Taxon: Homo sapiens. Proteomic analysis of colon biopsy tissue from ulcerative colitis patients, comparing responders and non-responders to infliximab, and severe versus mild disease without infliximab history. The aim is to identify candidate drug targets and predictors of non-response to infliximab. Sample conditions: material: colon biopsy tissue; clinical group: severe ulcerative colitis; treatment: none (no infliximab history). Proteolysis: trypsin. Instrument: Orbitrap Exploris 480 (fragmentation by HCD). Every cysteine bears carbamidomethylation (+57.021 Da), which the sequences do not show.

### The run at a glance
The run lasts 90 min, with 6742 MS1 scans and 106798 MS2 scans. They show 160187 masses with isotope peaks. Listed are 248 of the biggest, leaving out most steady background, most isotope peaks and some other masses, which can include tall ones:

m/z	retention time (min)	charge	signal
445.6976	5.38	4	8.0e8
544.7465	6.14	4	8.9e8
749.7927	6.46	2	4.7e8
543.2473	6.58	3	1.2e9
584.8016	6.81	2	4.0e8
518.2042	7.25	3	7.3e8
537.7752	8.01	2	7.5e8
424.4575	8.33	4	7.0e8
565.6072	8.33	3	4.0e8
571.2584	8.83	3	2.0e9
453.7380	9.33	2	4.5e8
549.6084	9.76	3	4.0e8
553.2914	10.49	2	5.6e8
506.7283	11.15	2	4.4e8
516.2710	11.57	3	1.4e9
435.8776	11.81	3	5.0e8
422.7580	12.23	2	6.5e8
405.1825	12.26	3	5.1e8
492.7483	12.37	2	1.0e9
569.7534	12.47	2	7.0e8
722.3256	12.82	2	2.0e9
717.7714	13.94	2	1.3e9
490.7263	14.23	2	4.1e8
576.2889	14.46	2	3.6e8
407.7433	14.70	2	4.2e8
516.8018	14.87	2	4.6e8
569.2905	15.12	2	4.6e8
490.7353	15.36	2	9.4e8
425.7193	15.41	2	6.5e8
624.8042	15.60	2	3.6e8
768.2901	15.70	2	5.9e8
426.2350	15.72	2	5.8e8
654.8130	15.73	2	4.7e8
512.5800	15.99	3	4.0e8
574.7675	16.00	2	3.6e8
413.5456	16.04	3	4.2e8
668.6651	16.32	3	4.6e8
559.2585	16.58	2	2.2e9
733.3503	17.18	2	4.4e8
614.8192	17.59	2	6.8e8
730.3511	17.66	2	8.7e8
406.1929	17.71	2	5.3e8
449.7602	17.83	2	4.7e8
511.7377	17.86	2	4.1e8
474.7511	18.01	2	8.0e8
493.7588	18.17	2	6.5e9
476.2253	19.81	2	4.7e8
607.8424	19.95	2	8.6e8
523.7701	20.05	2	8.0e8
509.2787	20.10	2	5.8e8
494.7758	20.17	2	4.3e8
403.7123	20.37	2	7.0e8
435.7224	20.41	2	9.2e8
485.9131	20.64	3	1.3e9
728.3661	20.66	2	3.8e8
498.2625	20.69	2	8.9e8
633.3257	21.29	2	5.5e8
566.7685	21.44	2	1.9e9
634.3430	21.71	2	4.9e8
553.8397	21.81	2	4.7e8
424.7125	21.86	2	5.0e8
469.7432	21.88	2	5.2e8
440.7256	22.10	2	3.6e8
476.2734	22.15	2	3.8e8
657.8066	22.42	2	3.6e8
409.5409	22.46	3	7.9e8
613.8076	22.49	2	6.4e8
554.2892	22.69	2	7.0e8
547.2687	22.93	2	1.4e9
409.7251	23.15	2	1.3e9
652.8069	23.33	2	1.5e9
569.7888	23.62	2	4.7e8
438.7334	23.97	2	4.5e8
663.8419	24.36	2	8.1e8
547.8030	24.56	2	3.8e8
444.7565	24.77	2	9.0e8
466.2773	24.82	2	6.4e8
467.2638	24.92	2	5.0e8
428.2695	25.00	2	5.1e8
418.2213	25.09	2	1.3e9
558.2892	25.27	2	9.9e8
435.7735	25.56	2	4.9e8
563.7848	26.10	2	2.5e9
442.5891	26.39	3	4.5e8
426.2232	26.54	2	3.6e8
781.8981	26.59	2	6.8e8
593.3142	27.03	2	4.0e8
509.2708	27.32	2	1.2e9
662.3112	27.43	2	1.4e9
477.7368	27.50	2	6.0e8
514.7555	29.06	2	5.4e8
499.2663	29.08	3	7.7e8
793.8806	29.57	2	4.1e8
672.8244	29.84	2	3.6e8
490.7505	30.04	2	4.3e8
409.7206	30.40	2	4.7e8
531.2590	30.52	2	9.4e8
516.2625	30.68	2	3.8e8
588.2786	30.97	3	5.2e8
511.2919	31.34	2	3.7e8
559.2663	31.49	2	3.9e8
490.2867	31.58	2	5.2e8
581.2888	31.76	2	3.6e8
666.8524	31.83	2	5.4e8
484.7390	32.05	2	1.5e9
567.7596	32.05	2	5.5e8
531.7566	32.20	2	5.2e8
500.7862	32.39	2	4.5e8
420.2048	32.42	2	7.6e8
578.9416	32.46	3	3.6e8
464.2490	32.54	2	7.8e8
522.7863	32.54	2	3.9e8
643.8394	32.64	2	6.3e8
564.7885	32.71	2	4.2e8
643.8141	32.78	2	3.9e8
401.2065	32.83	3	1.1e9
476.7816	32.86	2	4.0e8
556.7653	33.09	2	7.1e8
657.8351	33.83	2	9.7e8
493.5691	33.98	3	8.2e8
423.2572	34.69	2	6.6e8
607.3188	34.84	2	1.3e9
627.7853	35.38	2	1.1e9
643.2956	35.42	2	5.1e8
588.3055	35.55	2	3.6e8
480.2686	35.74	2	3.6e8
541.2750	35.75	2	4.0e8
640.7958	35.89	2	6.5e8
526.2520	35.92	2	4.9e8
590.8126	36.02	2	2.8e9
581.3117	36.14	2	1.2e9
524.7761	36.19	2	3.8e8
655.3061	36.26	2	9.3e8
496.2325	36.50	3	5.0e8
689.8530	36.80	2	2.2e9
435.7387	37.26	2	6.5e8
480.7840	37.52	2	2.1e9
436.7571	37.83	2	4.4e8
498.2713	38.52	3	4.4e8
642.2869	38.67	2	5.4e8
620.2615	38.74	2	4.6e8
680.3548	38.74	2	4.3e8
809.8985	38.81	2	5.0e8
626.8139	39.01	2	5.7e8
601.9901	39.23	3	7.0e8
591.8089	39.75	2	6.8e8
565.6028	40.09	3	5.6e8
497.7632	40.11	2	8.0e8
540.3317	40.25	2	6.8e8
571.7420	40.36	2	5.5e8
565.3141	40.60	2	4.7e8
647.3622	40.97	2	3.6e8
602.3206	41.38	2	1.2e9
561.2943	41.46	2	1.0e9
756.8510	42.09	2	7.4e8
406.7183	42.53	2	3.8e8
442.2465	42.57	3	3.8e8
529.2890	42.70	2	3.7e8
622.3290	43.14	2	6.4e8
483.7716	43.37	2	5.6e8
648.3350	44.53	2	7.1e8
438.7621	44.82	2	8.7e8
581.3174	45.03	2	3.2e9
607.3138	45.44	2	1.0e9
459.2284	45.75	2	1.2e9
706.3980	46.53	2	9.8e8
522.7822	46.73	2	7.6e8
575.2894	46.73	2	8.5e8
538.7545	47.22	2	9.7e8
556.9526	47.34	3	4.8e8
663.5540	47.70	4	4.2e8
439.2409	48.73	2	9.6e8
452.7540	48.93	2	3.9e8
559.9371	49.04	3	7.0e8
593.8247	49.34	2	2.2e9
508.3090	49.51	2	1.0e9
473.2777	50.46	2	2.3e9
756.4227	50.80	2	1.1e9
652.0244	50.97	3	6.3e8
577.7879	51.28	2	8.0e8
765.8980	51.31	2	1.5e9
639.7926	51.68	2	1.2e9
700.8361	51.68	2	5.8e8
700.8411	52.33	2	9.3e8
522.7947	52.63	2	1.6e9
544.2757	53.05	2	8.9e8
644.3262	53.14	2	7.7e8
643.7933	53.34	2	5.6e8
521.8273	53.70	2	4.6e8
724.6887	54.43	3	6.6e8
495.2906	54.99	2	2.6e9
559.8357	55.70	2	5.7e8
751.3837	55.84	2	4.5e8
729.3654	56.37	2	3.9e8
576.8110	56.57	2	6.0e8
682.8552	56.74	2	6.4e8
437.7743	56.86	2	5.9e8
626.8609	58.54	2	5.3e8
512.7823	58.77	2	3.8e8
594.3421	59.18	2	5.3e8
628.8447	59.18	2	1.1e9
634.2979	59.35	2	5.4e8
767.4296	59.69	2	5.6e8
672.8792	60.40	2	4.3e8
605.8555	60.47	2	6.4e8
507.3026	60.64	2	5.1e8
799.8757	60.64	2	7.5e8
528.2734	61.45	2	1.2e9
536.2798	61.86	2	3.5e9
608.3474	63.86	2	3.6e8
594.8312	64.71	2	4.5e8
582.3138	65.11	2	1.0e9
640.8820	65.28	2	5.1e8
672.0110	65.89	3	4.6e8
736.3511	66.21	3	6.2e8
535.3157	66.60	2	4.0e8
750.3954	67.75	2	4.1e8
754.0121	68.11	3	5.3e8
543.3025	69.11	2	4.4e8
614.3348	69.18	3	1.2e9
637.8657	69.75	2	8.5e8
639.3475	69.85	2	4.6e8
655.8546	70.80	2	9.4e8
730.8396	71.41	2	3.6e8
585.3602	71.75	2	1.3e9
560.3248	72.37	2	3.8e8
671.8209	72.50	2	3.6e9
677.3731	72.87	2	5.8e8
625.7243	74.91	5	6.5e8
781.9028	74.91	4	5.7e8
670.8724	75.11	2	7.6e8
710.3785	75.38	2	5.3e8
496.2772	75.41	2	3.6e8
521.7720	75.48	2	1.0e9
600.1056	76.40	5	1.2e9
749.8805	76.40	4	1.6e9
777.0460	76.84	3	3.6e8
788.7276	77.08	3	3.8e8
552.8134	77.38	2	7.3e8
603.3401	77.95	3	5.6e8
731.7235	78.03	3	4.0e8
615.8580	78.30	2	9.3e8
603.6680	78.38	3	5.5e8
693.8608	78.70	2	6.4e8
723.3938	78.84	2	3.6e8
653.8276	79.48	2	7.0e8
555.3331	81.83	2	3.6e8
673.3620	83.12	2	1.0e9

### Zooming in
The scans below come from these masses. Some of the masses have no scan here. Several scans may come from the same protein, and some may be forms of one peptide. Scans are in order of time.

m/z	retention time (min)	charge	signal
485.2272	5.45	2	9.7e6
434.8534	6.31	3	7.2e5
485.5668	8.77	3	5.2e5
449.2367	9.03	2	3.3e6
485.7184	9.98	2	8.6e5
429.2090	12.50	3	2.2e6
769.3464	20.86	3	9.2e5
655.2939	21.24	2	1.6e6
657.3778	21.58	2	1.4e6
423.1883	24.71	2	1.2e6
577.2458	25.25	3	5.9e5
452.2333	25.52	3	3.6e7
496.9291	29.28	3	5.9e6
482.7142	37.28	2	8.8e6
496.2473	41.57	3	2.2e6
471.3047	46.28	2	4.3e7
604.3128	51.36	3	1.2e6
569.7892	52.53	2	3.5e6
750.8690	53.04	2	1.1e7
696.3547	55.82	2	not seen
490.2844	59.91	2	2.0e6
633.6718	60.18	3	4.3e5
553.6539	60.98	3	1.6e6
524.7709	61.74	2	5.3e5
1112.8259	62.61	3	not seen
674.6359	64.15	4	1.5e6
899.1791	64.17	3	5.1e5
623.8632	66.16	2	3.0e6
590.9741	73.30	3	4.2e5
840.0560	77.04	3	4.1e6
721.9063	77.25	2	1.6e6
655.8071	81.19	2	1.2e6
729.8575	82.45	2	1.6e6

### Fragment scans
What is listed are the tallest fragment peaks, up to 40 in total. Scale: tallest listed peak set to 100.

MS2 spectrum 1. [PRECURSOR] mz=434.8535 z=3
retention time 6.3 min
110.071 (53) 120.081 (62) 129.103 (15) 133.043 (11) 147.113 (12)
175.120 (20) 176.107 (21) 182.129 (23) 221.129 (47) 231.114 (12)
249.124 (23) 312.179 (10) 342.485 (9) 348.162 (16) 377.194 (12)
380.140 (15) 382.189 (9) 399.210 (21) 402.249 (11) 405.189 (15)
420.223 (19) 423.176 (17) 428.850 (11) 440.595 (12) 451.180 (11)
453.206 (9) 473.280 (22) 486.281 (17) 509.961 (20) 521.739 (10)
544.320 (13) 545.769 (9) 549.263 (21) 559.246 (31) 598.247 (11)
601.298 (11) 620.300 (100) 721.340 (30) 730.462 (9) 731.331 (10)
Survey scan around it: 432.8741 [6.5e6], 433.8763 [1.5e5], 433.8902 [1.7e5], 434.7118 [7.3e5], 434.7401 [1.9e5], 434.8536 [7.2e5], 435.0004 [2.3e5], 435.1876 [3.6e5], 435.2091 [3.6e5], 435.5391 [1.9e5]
Marked peaks: y1 175.12 | y2 312.18 | y3 399.21 | y4 559.25 | y7^2+ 453.21 | y8^2+ 521.74 | y8^3+ 348.16 | y3-NH3 382.19 | b3-H2O 380.14 | b4-H2O 451.18 | b5-H2O 598.25 | parent-H2O^3+ 428.85 | H immonium 110.07 | F immonium 120.08 | C(cam) immonium 133.04
Rank 1: EMHAFQCSHR (prob. 99%)
From: Phenazine biosynthesis-like domain-containing protein (PBLD, P30039)

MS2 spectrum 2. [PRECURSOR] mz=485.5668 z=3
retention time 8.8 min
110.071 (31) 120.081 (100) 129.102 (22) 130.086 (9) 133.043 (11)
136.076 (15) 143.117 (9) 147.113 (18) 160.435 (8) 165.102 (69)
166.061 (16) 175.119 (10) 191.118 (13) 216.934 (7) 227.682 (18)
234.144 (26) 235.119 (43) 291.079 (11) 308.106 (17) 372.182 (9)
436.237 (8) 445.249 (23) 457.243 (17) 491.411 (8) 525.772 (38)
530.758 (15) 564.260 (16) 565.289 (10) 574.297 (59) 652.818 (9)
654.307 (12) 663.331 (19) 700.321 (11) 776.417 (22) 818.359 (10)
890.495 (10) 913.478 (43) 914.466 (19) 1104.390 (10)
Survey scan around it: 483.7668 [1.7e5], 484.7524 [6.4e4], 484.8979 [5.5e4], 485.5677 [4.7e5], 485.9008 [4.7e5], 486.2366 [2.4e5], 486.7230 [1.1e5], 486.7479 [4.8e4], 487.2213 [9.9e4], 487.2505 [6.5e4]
Marked peaks: y1 147.11 | y2 234.14 | y5 564.26 | y6 663.33 | y7 776.42 | y8 913.48 | y8^2+ 457.24 | y9^2+ 525.77 | y10^2+ 574.30 | y11^2+ 654.31 | b2 308.11 | y1-H2O 129.10 | y1-NH3 130.09 | y10-H2O^2+ 565.29 | PH internal 235.12 | H immonium 110.07 | F immonium 120.08 | C(cam) immonium 133.04
Rank 1: FCPHHLVNSESK (prob. 99%)
From: DDB1- and CUL4-associated factor 8 (DCAF8, Q5TAQ9)

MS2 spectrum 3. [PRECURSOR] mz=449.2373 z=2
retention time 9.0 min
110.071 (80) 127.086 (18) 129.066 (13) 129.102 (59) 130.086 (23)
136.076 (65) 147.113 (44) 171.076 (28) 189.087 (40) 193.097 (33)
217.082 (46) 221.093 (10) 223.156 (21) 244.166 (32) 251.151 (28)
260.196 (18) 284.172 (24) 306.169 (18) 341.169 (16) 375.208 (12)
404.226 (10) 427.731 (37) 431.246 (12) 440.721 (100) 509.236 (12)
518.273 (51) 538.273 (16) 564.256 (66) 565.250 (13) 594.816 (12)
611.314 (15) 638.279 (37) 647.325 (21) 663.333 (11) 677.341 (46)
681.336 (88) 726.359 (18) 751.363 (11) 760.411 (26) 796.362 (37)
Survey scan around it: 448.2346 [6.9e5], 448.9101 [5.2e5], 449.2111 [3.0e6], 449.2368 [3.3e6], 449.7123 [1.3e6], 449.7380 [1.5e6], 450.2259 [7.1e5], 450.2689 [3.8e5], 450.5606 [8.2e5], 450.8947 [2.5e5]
Marked peaks: y1 147.11 | y2 260.20 | y5 647.33 | y6 760.41 | b2 251.15 | b4 509.24 | b5 638.28 | b6 751.36 | y1-H2O 129.10 | y1-NH3 130.09 | a2 223.16 | parent-NH3^2+ 440.72 | H immonium 110.07
Rank 1: HLEEEIK (prob. 50%); alternatively HLEEELK (prob. 50%)
The sequence fits with Ile and with Leu.
From: High affinity immunoglobulin gamma Fc receptor I (FCGR1A, P12314) (or a close relative)

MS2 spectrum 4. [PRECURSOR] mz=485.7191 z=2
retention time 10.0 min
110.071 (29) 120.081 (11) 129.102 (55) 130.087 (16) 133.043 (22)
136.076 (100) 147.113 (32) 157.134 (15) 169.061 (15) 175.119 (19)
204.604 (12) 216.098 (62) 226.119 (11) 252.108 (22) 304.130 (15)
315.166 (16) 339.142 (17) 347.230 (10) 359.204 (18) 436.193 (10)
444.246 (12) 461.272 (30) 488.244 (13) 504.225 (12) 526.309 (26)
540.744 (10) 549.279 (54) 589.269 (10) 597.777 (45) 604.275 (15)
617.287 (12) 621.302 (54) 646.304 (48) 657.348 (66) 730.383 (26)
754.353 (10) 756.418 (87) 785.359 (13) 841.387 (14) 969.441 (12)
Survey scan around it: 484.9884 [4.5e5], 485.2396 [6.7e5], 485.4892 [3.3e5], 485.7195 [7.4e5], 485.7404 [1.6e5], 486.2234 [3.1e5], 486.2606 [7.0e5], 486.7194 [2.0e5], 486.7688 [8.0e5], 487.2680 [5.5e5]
Marked peaks: y1 147.11 | y3 347.23 | y4 461.27 | y5 621.30 | y7 841.39 | y1-H2O 129.10 | y1-NH3 130.09 | y4-NH3 444.25 | y5-NH3 604.28 | b2-H2O 169.06 | NSL internal 315.17 | C(cam) immonium 133.04 | Y immonium 136.08
Rank 1: EGYCNSLK (prob. 99%)
From: Cytochrome c oxidase assembly factor 5 (COA5, Q86WW8)

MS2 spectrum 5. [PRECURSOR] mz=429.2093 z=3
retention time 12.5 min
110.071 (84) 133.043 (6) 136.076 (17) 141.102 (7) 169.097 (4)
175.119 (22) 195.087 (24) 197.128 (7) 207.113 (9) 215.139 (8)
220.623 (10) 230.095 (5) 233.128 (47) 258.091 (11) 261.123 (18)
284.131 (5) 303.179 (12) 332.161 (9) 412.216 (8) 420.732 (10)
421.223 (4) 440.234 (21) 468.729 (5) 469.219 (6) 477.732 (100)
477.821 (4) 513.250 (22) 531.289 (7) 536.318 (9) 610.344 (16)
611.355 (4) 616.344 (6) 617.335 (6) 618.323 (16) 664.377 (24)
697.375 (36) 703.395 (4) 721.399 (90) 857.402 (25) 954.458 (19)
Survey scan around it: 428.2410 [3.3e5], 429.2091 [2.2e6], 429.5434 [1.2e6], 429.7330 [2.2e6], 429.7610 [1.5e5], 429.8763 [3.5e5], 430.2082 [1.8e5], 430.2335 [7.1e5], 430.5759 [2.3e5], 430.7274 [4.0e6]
Marked peaks: y1 175.12 | y2 303.18 | y3 440.23 | y3^2+ 220.62 | y5 610.34 | y6 697.38 | y7 857.40 | y8 954.46 | y8^2+ 477.73 | y9^2+ 513.25 | b2 261.12 | b3 332.16 | y8-H2O^2+ 468.73 | y8-NH3^2+ 469.22 | a2 233.13 | AP-CO internal 141.10 | AP internal 169.10 | PC-CO internal 230.10 | PC internal 258.09 | H immonium 110.07 | C(cam) immonium 133.04 | Y immonium 136.08
Rank 1: PYAPCSGIHQR (prob. 99%)
From: Beta-1,3-galactosyl-O-glycosyl-glycoprotein beta-1,6-N-acetylglucosaminyltransferase 3 (GCNT3, O95395)

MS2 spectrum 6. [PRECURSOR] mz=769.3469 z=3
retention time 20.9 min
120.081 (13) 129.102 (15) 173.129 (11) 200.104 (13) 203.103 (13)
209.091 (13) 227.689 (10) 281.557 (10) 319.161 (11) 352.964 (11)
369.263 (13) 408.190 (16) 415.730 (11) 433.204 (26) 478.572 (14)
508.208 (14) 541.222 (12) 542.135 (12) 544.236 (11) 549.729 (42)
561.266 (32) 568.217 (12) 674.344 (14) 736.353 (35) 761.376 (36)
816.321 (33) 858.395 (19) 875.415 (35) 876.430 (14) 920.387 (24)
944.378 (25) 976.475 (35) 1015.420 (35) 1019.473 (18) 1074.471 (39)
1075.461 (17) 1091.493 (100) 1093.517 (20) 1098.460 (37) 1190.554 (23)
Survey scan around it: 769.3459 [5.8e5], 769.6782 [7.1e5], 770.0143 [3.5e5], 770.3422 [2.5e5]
Marked peaks: y3 319.16 | y4 433.20 | y5 561.27 | y6 674.34 | y7 761.38 | y8 875.42 | y9 976.48 | y10 1091.49 | y11 1190.55 | b7 816.32 | b8 944.38 | b9 1015.42 | y1-H2O 129.10 | y5-NH3 544.24 | y8-NH3 858.40 | y10-NH3 1074.47 | b2-H2O 209.09 | b4-H2O 408.19 | b5-H2O 568.22 | b10-H2O 1098.46 | AQ internal 200.10
Rank 1: EPAQCTEQATVDTNSLQNGDK (prob. 99%)
From: Breast carcinoma-amplified sequence 1 (BCAS1, O75363)

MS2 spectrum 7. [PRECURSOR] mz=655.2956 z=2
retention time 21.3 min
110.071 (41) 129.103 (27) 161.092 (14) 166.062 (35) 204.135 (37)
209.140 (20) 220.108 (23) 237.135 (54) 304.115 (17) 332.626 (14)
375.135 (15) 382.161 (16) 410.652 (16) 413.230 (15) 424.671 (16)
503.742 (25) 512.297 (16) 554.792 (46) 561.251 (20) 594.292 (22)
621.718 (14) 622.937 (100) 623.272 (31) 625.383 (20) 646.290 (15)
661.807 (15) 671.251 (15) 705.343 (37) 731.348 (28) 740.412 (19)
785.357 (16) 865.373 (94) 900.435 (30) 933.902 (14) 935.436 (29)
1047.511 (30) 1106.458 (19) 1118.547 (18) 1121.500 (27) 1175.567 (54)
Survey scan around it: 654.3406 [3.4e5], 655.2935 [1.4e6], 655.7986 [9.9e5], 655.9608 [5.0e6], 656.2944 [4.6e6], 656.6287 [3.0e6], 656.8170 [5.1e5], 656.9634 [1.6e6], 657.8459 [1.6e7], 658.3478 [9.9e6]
Marked peaks: y2 204.14 | y6 594.29 | y7 731.35 | y9 935.44 | y10^2+ 503.74 | y11 1121.50 | y11^2+ 561.25 | b3 304.12 | b11 1106.46 | y1-H2O 129.10 | a2 161.09 | parent-H2O^2+ 646.29 | H immonium 110.07
Rank 1: STDAGFHFAGDGK (prob. 99%)
From: Integrin beta-1 (ITGB1, P05556)

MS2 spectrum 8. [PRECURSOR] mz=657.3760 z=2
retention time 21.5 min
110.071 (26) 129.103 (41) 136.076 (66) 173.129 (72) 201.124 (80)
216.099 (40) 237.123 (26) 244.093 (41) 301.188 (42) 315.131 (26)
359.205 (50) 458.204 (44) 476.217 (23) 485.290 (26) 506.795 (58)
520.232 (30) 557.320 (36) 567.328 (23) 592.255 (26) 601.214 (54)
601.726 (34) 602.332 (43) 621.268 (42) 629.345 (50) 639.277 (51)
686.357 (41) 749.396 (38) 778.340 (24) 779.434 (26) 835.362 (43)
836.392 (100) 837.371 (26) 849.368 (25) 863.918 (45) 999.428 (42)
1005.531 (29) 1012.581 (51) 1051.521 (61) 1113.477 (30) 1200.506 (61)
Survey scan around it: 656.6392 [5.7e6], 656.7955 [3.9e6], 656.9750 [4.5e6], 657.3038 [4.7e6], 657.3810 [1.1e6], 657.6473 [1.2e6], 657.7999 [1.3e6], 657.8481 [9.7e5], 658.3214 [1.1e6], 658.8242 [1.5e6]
Marked peaks: y3 301.19 | y10 1012.58 | y10^2+ 506.80 | y11^2+ 557.32 | b2 201.12 | y1-H2O 129.10 | a2 173.13
Rank 1: TVTPAK[+43.0058]AVTTPGK (prob. 35%)
From: Nucleolin (NCL, P19338), if the peptide is right

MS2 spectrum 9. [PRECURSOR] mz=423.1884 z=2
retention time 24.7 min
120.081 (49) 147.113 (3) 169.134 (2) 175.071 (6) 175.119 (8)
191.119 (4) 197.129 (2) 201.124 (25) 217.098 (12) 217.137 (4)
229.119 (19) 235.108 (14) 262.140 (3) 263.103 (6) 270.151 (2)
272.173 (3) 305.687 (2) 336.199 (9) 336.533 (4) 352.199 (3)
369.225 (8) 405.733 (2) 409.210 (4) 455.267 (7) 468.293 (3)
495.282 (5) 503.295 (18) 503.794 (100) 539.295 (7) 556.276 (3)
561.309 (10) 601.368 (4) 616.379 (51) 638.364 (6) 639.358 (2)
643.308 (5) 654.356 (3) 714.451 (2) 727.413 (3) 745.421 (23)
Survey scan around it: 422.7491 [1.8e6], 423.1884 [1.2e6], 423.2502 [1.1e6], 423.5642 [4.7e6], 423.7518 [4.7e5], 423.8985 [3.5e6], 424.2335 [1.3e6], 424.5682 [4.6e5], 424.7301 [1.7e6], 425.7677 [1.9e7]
Marked peaks: y1 147.11 | y2 262.14 | y3 409.21 | y4 556.28 | y5 643.31 | a2 175.07 | F immonium 120.08
Rank 1: DSSFFDK (prob. 99%)
From: Breast carcinoma-amplified sequence 1 (BCAS1, O75363)

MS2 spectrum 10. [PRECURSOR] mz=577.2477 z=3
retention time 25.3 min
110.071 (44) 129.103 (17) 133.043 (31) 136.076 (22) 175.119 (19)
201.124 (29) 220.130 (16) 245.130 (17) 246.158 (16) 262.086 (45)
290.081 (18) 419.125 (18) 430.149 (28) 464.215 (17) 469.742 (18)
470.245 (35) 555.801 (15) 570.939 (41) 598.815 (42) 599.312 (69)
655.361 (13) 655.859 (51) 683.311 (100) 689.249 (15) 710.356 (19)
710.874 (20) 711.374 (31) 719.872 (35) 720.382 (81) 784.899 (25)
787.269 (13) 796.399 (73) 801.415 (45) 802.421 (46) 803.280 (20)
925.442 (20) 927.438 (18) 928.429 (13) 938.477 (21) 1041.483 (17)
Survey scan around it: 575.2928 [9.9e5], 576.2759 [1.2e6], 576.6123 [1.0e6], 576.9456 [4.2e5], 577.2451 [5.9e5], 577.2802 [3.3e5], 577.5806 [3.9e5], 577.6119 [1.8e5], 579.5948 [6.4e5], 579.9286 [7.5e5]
Marked peaks: y3 430.15 | y5 689.25 | y6 803.28 | b6 683.31 | b7 796.40 | b8 927.44 | b8^2+ 464.22 | b9 1041.48 | H immonium 110.07 | C(cam) immonium 133.04
Rank 1: NARPEDLMNMQHCN (prob. 75%)
From: N-alpha-acetyltransferase 10 (NAA10, P41227), if the peptide is right

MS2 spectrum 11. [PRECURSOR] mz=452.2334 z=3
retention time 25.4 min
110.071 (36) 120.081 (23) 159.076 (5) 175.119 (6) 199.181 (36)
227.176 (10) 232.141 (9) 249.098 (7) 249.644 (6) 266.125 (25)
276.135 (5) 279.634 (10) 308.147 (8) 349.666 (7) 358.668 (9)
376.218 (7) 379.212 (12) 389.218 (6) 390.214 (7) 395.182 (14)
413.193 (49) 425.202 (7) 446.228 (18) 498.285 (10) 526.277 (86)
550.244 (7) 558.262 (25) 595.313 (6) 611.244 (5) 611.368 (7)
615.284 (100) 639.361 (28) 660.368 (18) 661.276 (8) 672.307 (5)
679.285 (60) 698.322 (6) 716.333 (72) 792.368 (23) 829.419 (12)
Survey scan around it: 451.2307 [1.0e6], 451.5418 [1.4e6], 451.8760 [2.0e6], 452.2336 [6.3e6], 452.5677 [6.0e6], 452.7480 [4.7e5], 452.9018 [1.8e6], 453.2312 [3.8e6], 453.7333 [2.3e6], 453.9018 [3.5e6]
Marked peaks: y1 175.12 | y4 526.28 | y5 639.36 | b5 716.33 | b5^2+ 358.67 | b6 829.42 | b5-H2O 698.32 | b5-H2O^2+ 349.67 | parent-H2O^3+ 446.23 | QHL internal 379.21 | H immonium 110.07
Rank 1: YMRQHLDHVR (prob. 90%)
From: Trans-3-hydroxy-L-proline dehydratase (L3HYPDH, Q96EM0)

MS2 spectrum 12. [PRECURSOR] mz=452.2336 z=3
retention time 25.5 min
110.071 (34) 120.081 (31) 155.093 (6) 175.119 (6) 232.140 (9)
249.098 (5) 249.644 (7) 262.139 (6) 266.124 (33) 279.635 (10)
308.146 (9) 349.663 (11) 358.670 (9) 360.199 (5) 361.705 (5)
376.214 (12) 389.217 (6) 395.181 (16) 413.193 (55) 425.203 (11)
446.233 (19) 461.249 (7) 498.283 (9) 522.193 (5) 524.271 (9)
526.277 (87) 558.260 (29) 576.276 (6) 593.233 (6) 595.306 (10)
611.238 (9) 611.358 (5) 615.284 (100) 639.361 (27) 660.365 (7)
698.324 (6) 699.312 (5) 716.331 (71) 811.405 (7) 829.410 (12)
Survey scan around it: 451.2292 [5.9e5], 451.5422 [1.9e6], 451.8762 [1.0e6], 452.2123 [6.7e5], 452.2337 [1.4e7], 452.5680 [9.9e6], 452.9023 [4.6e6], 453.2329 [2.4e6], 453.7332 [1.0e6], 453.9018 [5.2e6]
Same precursor as scan 11 and at about the same time. Recurring here: that scan's b5, b5^2+, b6, y1, y4 and y5.
Marked peaks: y1 175.12 | y4 526.28 | y5 639.36 | b5 716.33 | b5^2+ 358.67 | b6 829.41 | b5-H2O 698.32 | b5-NH3 699.31 | b5-H2O^2+ 349.66 | b6-H2O 811.41 | parent-H2O^3+ 446.23 | QH internal 266.12 | H immonium 110.07
Rank 1: YMRQHLDHVR (prob. 85%)
From: Trans-3-hydroxy-L-proline dehydratase (L3HYPDH, Q96EM0)

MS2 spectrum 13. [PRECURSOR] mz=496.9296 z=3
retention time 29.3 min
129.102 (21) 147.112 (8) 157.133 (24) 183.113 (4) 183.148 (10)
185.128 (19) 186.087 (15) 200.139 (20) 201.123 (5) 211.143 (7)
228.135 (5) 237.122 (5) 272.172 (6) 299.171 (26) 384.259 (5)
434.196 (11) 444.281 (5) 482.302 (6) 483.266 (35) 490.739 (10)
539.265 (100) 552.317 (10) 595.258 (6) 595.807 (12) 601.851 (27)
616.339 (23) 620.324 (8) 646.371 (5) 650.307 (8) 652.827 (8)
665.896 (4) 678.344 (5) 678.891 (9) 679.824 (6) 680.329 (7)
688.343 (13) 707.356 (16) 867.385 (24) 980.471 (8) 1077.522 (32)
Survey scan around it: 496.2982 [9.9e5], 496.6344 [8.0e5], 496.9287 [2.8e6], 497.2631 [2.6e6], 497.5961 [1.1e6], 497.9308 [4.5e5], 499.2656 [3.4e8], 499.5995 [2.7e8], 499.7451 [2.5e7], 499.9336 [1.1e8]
Marked peaks: y2 272.17 | y4 483.27 | y5 620.32 | y6 707.36 | y7 867.39 | y7^2+ 434.20 | y8 980.47 | y8^2+ 490.74 | y9 1077.52 | y9^2+ 539.27 | y10^2+ 595.81 | y11^2+ 652.83 | y12^2+ 688.34 | b2 185.13 | b3 299.17 | a2 157.13 | LP-CO internal 183.15 | AN internal 186.09 | NL-CO internal 200.14 | LP internal 211.14 | NL internal 228.14
Rank 1: IANLPLCSHPNPR (prob. 99%)
From: Spermidine synthase (SRM, P19623)

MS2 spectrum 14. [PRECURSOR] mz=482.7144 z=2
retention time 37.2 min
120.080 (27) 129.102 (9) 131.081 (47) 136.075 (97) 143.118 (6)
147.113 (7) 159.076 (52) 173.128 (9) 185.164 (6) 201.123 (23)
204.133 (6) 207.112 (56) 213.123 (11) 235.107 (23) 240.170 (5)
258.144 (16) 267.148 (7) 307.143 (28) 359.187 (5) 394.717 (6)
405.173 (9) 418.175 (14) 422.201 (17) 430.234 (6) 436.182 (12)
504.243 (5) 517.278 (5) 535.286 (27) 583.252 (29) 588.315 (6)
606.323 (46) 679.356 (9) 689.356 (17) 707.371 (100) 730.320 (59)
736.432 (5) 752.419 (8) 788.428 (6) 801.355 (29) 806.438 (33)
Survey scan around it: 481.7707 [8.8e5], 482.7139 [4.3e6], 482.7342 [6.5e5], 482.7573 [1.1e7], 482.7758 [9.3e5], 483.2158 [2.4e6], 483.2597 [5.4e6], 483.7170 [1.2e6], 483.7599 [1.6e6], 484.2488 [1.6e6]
Marked peaks: y1 147.11 | y2 307.14 | y3 436.18 | y4 583.25 | y5 730.32 | y6 801.36 | b2 235.11 | y1-H2O 129.10 | y3-H2O 418.18 | a2 207.11 | F immonium 120.08 | Y immonium 136.08
Rank 1: YAFFECK (prob. 99%)
From: Cytochrome c oxidase assembly factor 5 (COA5, Q86WW8)

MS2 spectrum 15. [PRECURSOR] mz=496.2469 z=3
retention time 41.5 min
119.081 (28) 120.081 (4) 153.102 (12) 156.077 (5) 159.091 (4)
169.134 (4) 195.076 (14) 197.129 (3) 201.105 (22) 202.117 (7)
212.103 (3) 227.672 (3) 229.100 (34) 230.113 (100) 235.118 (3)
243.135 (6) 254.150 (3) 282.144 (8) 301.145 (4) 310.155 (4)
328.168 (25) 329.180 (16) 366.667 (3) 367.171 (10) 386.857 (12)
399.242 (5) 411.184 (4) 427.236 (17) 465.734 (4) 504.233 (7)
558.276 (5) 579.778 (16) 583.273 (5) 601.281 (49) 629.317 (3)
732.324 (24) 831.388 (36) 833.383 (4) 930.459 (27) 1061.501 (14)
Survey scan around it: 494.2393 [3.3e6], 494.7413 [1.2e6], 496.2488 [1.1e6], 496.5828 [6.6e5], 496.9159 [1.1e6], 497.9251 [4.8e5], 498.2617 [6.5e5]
Marked peaks: y1 156.08 | y3 310.16 | y4 367.17 | y5 504.23 | y6 601.28 | y6^2+ 301.15 | y7 732.32 | y7^2+ 366.67 | y8 831.39 | y9 930.46 | y9^2+ 465.73 | y10 1061.50 | y11^2+ 579.78 | y11^3+ 386.86 | y12^2+ 629.32 | b2 230.11 | b3 329.18 | y2-H2O 235.12 | b2-H2O 212.10 | a2 202.12 | VP-CO internal 169.13 | VP internal 197.13 | PM-CO internal 201.11 | PM internal 229.10 | VPM internal 328.17 | VPMV internal 427.24 | PMVVM internal 558.28
Rank 1: TQVPMVVMPHGGPH (prob. 99%)
From: Acylamino-acid-releasing enzyme (APEH, P13798)

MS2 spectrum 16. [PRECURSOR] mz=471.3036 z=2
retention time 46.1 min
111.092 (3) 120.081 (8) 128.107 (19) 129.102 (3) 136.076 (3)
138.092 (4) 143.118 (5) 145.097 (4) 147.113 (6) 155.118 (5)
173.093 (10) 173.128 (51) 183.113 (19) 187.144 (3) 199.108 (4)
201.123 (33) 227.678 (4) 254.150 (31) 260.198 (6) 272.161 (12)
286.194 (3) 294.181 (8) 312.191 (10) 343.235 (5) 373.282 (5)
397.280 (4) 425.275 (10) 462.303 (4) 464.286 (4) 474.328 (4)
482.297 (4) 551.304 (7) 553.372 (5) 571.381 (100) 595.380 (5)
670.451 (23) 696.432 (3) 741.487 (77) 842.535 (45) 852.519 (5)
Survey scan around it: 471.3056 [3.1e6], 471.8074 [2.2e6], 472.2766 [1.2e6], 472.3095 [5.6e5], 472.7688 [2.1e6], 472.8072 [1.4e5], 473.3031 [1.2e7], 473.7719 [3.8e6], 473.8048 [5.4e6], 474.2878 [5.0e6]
Marked peaks: y1 147.11 | y2 260.20 | y3 373.28 | y4 474.33 | y5 571.38 | y5^2+ 286.19 | y6 670.45 | y7 741.49 | y8 842.54 | b2 201.12 | b3 272.16 | y1-H2O 129.10 | y5-H2O 553.37 | b2-H2O 183.11 | b3-H2O 254.15 | a2 173.13 | parent-H2O^2+ 462.30 | TA-CO internal 145.10 | TA internal 173.09 | PT internal 199.11 | PTL-H2O internal 294.18 | PTL internal 312.19 | PTLL internal 425.28
Rank 1: VTAVPTLLK (prob. 99%)
From: Thioredoxin domain-containing protein 17 (TXNDC17, Q9BRA2)

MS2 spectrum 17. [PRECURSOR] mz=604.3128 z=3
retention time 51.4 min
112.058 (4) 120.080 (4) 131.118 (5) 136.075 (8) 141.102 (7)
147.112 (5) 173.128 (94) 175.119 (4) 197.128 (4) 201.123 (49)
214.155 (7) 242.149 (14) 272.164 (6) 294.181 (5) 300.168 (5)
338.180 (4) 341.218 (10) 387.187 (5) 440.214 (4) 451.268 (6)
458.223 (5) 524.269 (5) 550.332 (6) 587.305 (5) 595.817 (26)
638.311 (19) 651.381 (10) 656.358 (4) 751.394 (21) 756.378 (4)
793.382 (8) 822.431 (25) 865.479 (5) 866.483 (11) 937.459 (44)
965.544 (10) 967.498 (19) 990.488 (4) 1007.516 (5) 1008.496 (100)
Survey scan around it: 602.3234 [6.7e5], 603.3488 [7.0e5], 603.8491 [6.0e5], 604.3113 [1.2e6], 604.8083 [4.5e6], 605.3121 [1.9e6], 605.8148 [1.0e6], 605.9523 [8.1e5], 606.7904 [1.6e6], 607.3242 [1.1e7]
Marked peaks: y1 147.11 | y14^2+ 756.38 | b2 300.17 | y2-NH3 201.12
Rank 1: IWLQLCGAQEAVHSAK (prob. 60%)
From: NEDD4-binding protein 1 (N4BP1, O75113), if the peptide is right

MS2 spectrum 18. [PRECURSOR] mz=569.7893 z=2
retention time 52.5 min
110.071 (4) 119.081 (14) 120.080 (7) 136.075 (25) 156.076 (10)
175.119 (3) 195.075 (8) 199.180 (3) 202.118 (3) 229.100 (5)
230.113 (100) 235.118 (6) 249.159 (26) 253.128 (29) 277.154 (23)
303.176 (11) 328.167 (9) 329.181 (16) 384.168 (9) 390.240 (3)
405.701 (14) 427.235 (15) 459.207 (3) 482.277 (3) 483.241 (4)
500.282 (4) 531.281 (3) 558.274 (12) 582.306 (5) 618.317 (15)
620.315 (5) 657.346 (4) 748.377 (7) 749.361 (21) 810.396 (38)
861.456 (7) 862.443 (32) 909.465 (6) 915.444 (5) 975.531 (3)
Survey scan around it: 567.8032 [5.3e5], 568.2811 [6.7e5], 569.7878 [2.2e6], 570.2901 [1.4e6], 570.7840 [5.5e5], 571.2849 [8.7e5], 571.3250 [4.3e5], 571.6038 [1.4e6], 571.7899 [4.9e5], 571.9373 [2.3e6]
Relative to scan 15, this peptide measures about 348.15 Da lighter. The peaks in common include that scan's b2, b3 and y1. Shifted by that mass, divided by the ion's charge: scan 15's y6 to 253.13 (y2 here), y7 to 384.17 (y3 here), y8 to 483.24 (y4 here), y9 to 582.31 (y5 here), y11^2+ to 405.70 (y7^2+ here).
Marked peaks: y1 156.08 | y2 253.13 | y3 384.17 | y4 483.24 | y5 582.31 | y7 810.40 | y7^2+ 405.70 | y8 909.47 | b2 230.11 | b3 329.18 | y2-H2O 235.12 | a2 202.12 | PM internal 229.10 | VPM internal 328.17 | VPMV internal 427.24 | PMVVM internal 558.27 | H immonium 110.07
Rank 1: TQVPMVVMPH (prob. 99%)
From: Acylamino-acid-releasing enzyme (APEH, P13798)

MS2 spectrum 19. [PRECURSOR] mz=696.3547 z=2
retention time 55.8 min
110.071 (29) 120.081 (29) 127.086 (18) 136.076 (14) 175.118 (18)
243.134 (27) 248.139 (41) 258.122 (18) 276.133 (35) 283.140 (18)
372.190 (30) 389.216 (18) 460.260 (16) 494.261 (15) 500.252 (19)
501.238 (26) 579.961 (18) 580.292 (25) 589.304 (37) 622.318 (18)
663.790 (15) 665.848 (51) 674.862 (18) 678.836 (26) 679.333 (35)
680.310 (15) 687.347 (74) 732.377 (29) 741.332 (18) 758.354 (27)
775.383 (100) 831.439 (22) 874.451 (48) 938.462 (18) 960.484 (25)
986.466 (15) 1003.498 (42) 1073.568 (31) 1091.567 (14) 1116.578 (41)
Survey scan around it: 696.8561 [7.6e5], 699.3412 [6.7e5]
Marked peaks: y1 175.12 | y3 460.26 | y4 589.30 | y5 775.38 | y6 874.45 | y7 1003.50 | y8 1116.58 | b2 276.13 | b3 389.22 | y5-NH3 758.35 | y7-NH3 986.47 | b2-H2O 258.12 | b3-NH3 372.19 | b4-H2O 500.25 | b4-NH3 501.24 | a2 248.14 | parent-H2O^2+ 687.35 | LE internal 243.13 | F immonium 120.08
Rank 1: QFLEVWEK[+43.0058]NR (prob. 90%)
From: Acylamino-acid-releasing enzyme (APEH, P13798)

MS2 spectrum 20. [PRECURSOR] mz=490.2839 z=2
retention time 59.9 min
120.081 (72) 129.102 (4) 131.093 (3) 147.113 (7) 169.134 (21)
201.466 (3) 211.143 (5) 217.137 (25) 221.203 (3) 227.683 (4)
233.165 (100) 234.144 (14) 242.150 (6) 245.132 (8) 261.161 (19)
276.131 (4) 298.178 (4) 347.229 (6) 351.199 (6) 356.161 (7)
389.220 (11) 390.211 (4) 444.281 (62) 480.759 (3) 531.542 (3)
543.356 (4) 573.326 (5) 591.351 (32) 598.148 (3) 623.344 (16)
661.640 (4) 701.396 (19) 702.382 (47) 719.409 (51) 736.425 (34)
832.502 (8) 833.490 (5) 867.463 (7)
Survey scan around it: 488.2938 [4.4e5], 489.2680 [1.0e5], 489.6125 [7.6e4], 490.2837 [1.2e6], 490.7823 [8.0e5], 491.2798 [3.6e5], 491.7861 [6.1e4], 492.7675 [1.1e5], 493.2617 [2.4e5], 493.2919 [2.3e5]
Marked peaks: y1 147.11 | y2 234.14 | y3 347.23 | y4 444.28 | y5 591.35 | y6 719.41 | y7 832.50 | b2 261.16 | b3 389.22 | y1-H2O 129.10 | y6-H2O 701.40 | y6-NH3 702.38 | y6-H2O^2+ 351.20 | a2 233.17 | PL internal 211.14 | IQ internal 242.15 | PLS internal 298.18 | F immonium 120.08
Rank 1: FIQFPLSK (prob. 99%)
From: Beta-1,3-galactosyl-O-glycosyl-glycoprotein beta-1,6-N-acetylglucosaminyltransferase 3 (GCNT3, O95395)

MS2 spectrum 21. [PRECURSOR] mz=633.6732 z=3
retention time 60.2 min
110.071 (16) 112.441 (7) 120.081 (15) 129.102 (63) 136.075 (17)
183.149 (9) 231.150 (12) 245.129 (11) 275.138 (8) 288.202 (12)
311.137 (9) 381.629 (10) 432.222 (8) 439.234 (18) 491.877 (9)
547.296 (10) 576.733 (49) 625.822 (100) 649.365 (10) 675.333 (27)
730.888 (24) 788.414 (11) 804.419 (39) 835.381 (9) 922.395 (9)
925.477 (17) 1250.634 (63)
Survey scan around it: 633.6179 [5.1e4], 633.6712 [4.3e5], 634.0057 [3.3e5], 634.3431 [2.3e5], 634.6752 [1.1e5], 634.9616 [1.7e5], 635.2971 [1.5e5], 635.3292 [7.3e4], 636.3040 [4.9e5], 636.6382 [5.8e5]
Marked peaks: y2 288.20 | y5 675.33 | y6 788.41 | y7 925.48 | y10 1250.63 | y10^2+ 625.82 | y12^2+ 730.89 | y13^2+ 804.42 | b3 439.23 | b5 649.37 | b2-NH3 275.14 | b9-H2O^2+ 547.30 | FP internal 245.13 | YF internal 311.14 | H immonium 110.07 | F immonium 120.08 | Y immonium 136.08
Rank 1: KYFPIPVEHLEEEIR (prob. 99%)
From: Receptor-type tyrosine-protein phosphatase epsilon (PTPRE, P23469)

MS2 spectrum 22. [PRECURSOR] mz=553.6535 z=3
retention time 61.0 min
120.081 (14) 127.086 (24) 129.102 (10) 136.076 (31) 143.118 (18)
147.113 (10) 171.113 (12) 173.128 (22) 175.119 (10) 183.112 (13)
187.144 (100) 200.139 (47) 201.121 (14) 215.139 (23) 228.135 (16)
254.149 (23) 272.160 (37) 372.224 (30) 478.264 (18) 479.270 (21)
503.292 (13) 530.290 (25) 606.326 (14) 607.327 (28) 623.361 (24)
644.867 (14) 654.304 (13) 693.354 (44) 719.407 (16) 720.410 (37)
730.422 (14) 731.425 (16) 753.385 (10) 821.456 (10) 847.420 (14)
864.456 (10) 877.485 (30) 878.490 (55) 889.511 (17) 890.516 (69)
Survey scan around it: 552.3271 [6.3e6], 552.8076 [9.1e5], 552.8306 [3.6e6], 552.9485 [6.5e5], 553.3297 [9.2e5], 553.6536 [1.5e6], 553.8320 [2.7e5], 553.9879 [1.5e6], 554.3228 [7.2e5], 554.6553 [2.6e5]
Against scan 16, this peptide measures about 717.35 Da heavier. Recurring here: that scan's b2, b3 and y1. Moved by the same mass, divided by the ion's charge: that scan's y5^2+ to 644.87 (y11^2+ here).
Marked peaks: y1 147.11 | y3 372.22 | y5 530.29 | y6 693.35 | y7 864.46 | y11^2+ 644.87 | b2 201.12 | b3 272.16 | y1-H2O 129.10 | y4-H2O^2+ 228.14 | y7-NH3 847.42 | b2-H2O 183.11 | b3-H2O 254.15 | a2 173.13 | Y immonium 136.08
Rank 1: VTAVPTLLK[+43.0058]YGTPQK (prob. 85%)
From: Thioredoxin domain-containing protein 17 (TXNDC17, Q9BRA2)

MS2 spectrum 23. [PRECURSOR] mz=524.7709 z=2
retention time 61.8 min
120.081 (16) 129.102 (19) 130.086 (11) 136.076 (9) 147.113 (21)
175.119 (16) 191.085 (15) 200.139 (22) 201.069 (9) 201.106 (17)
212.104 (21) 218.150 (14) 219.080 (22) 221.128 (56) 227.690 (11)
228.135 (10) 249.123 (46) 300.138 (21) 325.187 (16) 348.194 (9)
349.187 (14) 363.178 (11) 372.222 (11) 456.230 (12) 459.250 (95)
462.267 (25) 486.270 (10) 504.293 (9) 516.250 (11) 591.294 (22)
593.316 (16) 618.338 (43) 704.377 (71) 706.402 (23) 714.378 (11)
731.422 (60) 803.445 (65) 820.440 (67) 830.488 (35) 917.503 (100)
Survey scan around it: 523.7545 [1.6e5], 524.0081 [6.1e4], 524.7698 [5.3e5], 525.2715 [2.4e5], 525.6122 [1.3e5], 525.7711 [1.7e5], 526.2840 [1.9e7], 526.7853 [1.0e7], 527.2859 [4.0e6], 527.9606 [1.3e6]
Marked peaks: y1 147.11 | y2 218.15 | y3 349.19 | y4 462.27 | y5 593.32 | y6 706.40 | y7 820.44 | y8 917.50 | y8^2+ 459.25 | b4 456.23 | y1-H2O 129.10 | y1-NH3 130.09 | y2-H2O 200.14 | a2 201.11 | parent-NH3^2+ 516.25 | PNL internal 325.19
Rank 1: MPNLMLMAK (prob. 99%)
From: Phosphatidylinositol 4,5-bisphosphate 3-kinase catalytic subunit alpha isoform (PIK3CA, P42336)
Likely also present: MSVLNMVVR, 2+, precursor 524.79. Ions: y1 175.12 | b2 219.08 | y4 504.29 | y5 618.34 | y6 731.42 | y7 830.49

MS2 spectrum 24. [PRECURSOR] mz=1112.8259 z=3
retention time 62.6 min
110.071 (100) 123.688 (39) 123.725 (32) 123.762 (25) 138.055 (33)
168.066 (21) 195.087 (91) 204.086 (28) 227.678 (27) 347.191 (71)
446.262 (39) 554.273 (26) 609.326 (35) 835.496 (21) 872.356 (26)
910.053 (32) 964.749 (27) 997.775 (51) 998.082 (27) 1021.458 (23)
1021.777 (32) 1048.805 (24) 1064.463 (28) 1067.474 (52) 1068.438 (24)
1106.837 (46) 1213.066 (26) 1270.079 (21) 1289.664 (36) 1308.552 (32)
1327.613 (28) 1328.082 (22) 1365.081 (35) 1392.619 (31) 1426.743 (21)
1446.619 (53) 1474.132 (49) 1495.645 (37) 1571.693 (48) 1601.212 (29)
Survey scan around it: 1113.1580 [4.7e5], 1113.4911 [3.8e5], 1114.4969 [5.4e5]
Marked peaks: y3 347.19 | y4 446.26 | y5 609.33 | y7 835.50 | y11 1289.66 | y12 1426.74 | y21^2+ 1270.08 | y26^2+ 1571.69 | b2 195.09 | b5 554.27 | b25^2+ 1495.65 | parent-H2O^3+ 1106.84 | H immonium 110.07
Rank 1: HGPVYEDDCFGCLSWSHSETHLLYVAEK (prob. 90%)
From: Acylamino-acid-releasing enzyme (APEH, P13798)

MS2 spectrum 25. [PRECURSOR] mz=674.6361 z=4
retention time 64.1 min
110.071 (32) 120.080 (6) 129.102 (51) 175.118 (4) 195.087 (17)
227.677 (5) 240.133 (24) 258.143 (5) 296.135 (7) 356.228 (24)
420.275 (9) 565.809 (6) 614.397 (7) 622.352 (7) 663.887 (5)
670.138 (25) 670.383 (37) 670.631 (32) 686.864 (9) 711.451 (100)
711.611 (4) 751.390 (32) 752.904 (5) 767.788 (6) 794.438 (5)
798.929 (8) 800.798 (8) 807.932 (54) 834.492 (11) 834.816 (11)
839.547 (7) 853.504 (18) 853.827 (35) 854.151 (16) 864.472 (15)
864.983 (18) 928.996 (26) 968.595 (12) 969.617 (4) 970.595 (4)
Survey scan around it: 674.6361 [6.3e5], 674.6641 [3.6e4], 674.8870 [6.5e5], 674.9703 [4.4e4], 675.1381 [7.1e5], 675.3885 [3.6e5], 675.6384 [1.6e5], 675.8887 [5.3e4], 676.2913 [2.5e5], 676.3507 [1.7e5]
Marked peaks: y1 175.12 | y6 614.40 | y7 711.45 | y7^2+ 356.23 | y8 839.55 | y8^2+ 420.28 | y9 968.60 | y21^3+ 767.79 | y22^3+ 800.80 | y23^3+ 834.49 | y24^3+ 853.50 | b2 195.09 | b3 296.14 | b11^2+ 565.81 | b12^2+ 622.35 | b13^2+ 686.86 | b14^2+ 751.39 | b15^2+ 807.93 | b16^2+ 864.47 | b17^2+ 929.00 | b15-H2O^2+ 798.93 | parent-H2O^4+ 670.14 | parent-NH3^4+ 670.38 | EK-H2O internal 240.13 | EK internal 258.14 | H immonium 110.07 | parent-NH3^4+ 13C 670.63
Rank 1: HGTVASRPPVQIEELIEKPGGIIVR (prob. 99%)
From: Cytokine receptor-like factor 3 (CRLF3, Q8IUI8)

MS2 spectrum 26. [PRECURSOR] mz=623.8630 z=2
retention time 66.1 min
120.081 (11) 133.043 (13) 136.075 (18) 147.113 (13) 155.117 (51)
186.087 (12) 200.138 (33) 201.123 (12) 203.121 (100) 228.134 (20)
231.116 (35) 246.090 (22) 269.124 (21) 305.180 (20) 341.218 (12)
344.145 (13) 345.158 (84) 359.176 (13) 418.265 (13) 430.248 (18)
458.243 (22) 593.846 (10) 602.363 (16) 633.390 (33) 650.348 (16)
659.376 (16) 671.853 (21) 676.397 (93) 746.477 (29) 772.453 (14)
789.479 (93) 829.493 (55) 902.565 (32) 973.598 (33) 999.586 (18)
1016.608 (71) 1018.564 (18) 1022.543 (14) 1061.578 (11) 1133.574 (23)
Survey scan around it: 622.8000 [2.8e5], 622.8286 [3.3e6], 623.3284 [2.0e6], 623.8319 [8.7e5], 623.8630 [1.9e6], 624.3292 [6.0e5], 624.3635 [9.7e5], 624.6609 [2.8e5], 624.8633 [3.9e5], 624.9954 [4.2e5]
Marked peaks: nothing assigned
Rank 1: no confident match

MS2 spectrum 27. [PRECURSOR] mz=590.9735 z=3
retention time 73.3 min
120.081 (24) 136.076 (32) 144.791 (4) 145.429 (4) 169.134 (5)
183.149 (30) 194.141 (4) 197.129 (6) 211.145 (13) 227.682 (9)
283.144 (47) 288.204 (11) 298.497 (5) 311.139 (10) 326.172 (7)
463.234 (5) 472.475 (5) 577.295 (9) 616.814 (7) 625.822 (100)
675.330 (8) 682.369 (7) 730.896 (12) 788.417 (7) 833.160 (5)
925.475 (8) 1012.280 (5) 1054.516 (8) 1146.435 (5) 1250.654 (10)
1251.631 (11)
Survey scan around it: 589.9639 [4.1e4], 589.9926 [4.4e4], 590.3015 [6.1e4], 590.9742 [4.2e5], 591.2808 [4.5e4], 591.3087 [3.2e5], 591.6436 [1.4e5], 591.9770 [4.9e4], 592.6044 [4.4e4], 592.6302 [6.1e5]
Compared with scan 21, the neutral mass is about 128.10 Da lighter. The peaks in common include that scan's y2, y5, y6, y7, y10, y10^2+ and y12^2+. Moved by the same mass: scan 21's b3 to 311.14 (b2 here).
Marked peaks: y2 288.20 | y5 675.33 | y6 788.42 | y7 925.48 | y7^2+ 463.23 | y8 1054.52 | y9^2+ 577.30 | y10 1250.65 | y10^2+ 625.82 | y11^2+ 682.37 | y12^2+ 730.90 | b2 311.14 | y10-H2O^2+ 616.81 | a2 283.14 | PV-CO internal 169.13 | PI-CO internal 183.15 | PV internal 197.13 | PI internal 211.15 | PVE internal 326.17 | F immonium 120.08 | Y immonium 136.08
Rank 1: YFPIPVEHLEEEIR (prob. 99%)
From: Receptor-type tyrosine-protein phosphatase epsilon (PTPRE, P23469)

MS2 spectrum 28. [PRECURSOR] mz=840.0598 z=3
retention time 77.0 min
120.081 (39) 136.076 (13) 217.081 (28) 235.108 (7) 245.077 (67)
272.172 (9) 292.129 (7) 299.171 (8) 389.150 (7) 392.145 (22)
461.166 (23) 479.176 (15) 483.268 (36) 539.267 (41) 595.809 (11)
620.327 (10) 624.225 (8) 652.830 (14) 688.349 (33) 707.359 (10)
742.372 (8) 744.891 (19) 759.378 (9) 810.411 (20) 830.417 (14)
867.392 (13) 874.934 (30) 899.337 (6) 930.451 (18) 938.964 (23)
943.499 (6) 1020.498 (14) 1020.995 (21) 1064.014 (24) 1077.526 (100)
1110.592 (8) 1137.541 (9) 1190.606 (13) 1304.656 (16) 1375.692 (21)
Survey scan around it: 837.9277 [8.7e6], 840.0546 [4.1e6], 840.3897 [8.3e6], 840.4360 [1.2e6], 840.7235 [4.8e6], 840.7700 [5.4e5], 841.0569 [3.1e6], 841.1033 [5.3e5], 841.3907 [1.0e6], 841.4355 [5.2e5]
Against scan 13, the neutral mass is about 1029.39 Da heavier. Shared peaks include that scan's y5, y6, y7, y9, y9^2+, y10^2+, y11^2+ and y12^2+.
Marked peaks: y2 272.17 | y4 483.27 | y5 620.33 | y6 707.36 | y7 867.39 | y9 1077.53 | y9^2+ 539.27 | y10 1190.61 | y10^2+ 595.81 | y11 1304.66 | y11^2+ 652.83 | y12 1375.69 | y12^2+ 688.35 | y13^2+ 744.89 | y14^2+ 810.41 | y15^2+ 874.93 | y16^2+ 938.96 | y17^2+ 1020.50 | y18^2+ 1064.01 | y19^2+ 1137.54 | b2 245.08 | b3 392.15 | b4 479.18 | b7 899.34 | y16-NH3^2+ 930.45 | b4-H2O 461.17 | b5-H2O 624.23 | a2 217.08 | FS internal 235.11 | YQ internal 292.13 | IAN internal 299.17 | QEM internal 389.15 | F immonium 120.08 | Y immonium 136.08 | y17^2+ 13C 1021.00
Rank 1: DEFSYQEMIANLPLCSHPNPR (prob. 99%)
From: Spermidine synthase (SRM, P19623)

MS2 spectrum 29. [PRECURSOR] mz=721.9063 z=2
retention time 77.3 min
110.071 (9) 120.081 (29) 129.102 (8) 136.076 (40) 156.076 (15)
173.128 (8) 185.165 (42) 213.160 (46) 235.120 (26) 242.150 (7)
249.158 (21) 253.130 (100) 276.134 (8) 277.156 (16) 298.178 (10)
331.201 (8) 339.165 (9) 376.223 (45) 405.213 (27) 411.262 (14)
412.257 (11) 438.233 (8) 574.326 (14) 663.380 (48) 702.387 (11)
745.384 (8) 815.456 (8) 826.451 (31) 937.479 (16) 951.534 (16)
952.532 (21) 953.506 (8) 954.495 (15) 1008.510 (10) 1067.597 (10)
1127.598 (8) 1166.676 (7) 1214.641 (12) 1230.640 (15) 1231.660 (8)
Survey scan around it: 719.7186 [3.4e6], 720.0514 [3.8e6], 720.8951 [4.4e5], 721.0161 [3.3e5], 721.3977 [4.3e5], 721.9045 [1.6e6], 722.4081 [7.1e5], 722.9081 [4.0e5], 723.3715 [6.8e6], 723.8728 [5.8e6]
Marked peaks: y1 156.08 | y2 253.13 | y6 663.38 | y7 826.45 | y8 954.50 | y9 1067.60 | y10 1230.64 | b2 213.16 | b3 376.22 | y2-H2O 235.12 | y8-NH3 937.48 | a2 185.17 | LQ internal 242.15 | YL-CO internal 249.16 | YL internal 277.16 | PSL internal 298.18 | YLQ internal 405.21 | PSLI internal 411.26 | H immonium 110.07 | Y immonium 136.08
Rank 1: IVYLQYPSLIPH (prob. 99%)
From: Acylamino-acid-releasing enzyme (APEH, P13798)

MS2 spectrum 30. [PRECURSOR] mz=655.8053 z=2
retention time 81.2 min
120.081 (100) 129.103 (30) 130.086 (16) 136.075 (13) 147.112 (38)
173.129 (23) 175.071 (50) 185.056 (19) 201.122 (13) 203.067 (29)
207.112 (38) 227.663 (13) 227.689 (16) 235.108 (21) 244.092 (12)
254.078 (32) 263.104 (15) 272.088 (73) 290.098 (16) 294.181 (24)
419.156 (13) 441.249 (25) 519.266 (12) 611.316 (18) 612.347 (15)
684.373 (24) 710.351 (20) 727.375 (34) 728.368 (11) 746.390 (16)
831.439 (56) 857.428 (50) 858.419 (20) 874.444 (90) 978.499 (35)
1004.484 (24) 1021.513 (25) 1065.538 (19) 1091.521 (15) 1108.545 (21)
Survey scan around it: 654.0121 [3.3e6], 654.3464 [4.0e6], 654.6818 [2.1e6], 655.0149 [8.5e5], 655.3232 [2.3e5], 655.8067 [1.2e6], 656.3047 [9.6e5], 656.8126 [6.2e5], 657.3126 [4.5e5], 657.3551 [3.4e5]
Against scan 9, the neutral mass is about 465.23 Da heavier. The peaks in common include scan 9's y1. Shifted by that mass: scan 9's y2 to 727.38 (y5 here), y3 to 874.44 (y6 here), y4 to 1021.51 (y7 here), y5 to 1108.55 (y8 here).
Marked peaks: y1 147.11 | y2 294.18 | y3 441.25 | y4 612.35 | y5 727.38 | y6 874.44 | y7 1021.51 | y8 1108.55 | b2 203.07 | b3 290.10 | y1-H2O 129.10 | y1-NH3 130.09 | y5-NH3 710.35 | y7-NH3 1004.48 | y8-NH3 1091.52 | b2-H2O 185.06 | b3-H2O 272.09 | b4-H2O 419.16 | a2 175.07 | SF-CO internal 207.11 | SF internal 235.11 | FD internal 263.10 | F immonium 120.08
Rank 1: DSSFFDK[+43.0058]FFK (prob. 90%)
From: Breast carcinoma-amplified sequence 1 (BCAS1, O75363)

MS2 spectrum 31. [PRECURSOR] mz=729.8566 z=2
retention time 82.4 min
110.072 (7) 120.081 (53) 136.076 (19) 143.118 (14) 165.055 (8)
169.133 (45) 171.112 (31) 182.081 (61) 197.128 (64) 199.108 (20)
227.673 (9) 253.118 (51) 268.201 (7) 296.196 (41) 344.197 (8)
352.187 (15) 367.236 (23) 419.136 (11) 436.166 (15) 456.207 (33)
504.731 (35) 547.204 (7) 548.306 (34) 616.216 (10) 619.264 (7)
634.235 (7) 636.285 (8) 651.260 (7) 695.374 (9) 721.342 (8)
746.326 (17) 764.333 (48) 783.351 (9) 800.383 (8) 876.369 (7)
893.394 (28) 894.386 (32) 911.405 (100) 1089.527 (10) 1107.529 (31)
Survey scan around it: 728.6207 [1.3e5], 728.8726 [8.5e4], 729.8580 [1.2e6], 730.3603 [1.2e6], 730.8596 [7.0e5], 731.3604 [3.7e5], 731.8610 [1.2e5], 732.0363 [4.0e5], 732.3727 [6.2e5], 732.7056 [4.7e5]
Marked peaks: y1 182.08 | y2 253.12 | y3 352.19 | y5 548.31 | y6 695.37 | b3 436.17 | b5 651.26 | b6 764.33 | b7 911.41 | b9 1107.53 | b3-NH3 419.14 | b5-NH3 634.24 | b6-H2O 746.33 | b7-H2O 893.39 | b7-NH3 894.39 | b9-H2O 1089.53 | parent-NH3^2+ 721.34 | VA-CO internal 143.12 | PV-CO internal 169.13 | VA internal 171.11 | PV internal 197.13 | PVV internal 296.20 | FPV internal 344.20 | F immonium 120.08 | Y immonium 136.08
Rank 1: QFCQSLFPVVAY (prob. 99%)
From: Spermidine synthase (SRM, P19623)

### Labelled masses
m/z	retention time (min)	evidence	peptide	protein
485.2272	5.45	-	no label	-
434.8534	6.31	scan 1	EMHAFQCSHR	PBLD
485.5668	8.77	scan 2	FCPHHLVNSESK	DCAF8
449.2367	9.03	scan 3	HLEEEIK (I or L uncertain)	FCGR1A (or a close relative)
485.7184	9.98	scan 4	EGYCNSLK	COA5
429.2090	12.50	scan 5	PYAPCSGIHQR	GCNT3
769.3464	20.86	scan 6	EPAQCTEQATVDTNSLQNGDK	BCAS1
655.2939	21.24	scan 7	STDAGFHFAGDGK	ITGB1
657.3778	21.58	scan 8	TVTPAK[+43.0058]AVTTPGK (only a guess)	NCL, if the peptide is right
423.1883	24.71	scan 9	DSSFFDK	BCAS1
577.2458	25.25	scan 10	NARPEDLMNMQHCN (uncertain)	NAA10, if the peptide is right
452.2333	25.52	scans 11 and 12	YMRQHLDHVR	L3HYPDH
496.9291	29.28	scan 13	IANLPLCSHPNPR	SRM
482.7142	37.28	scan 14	YAFFECK	COA5
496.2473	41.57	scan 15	TQVPMVVMPHGGPH	APEH
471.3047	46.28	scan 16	VTAVPTLLK	TXNDC17
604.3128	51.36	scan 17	IWLQLCGAQEAVHSAK (uncertain)	N4BP1, if the peptide is right
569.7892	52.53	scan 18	TQVPMVVMPH	APEH
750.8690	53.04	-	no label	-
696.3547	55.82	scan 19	QFLEVWEK[+43.0058]NR	APEH
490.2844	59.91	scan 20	FIQFPLSK	GCNT3
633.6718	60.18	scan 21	KYFPIPVEHLEEEIR	PTPRE
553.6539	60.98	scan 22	VTAVPTLLK[+43.0058]YGTPQK	TXNDC17
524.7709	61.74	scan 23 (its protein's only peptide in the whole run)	MPNLMLMAK	PIK3CA (rests on one peptide)
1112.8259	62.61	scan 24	HGPVYEDDCFGCLSWSHSETHLLYVAEK	APEH
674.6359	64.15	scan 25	HGTVASRPPVQIEELIEKPGGIIVR	CRLF3
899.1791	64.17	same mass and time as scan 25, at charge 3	HGTVASRPPVQIEELIEKPGGIIVR	CRLF3
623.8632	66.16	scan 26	no label	-
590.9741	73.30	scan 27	YFPIPVEHLEEEIR	PTPRE
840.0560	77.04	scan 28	DEFSYQEMIANLPLCSHPNPR	SRM
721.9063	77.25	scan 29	IVYLQYPSLIPH	APEH
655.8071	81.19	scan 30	DSSFFDK[+43.0058]FFK	BCAS1
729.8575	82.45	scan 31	QFCQSLFPVVAY	SRM

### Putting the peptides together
- Scans 4 and 14: 2 peptides of Cytochrome c oxidase assembly factor 5 (COA5, Q86WW8). These scans cover residues 44-58 of its 74 residues.
- Scans 5 and 20: 2 peptides of Beta-1,3-galactosyl-O-glycosyl-glycoprotein beta-1,6-N-acetylglucosaminyltransferase 3 (GCNT3, O95395). These scans cover residues 119-126 and 378-388 of its 438 residues.
- Scans 6, 9 and 30: 3 peptides of Breast carcinoma-amplified sequence 1 (BCAS1, O75363). These scans cover residues 190-199 and 521-541 of its 584 residues.
- Scans 13, 28 and 31: 3 peptides of Spermidine synthase (SRM, P19623). These scans cover residues 75-95 and 222-233 of its 302 residues.
- Scans 15, 18, 19, 24 and 29: 5 peptides of Acylamino-acid-releasing enzyme (APEH, P13798). These scans cover residues 119-128, 141-168, 314-325 and 498-511 of its 732 residues.
- Scans 16 and 22: 2 peptides of Thioredoxin domain-containing protein 17 (TXNDC17, Q9BRA2). These scans cover residues 90-104 of its 123 residues.
- Scans 21 and 27: 2 peptides of Receptor-type tyrosine-protein phosphatase epsilon (PTPRE, P23469). These scans cover residues 111-125 of its 700 residues.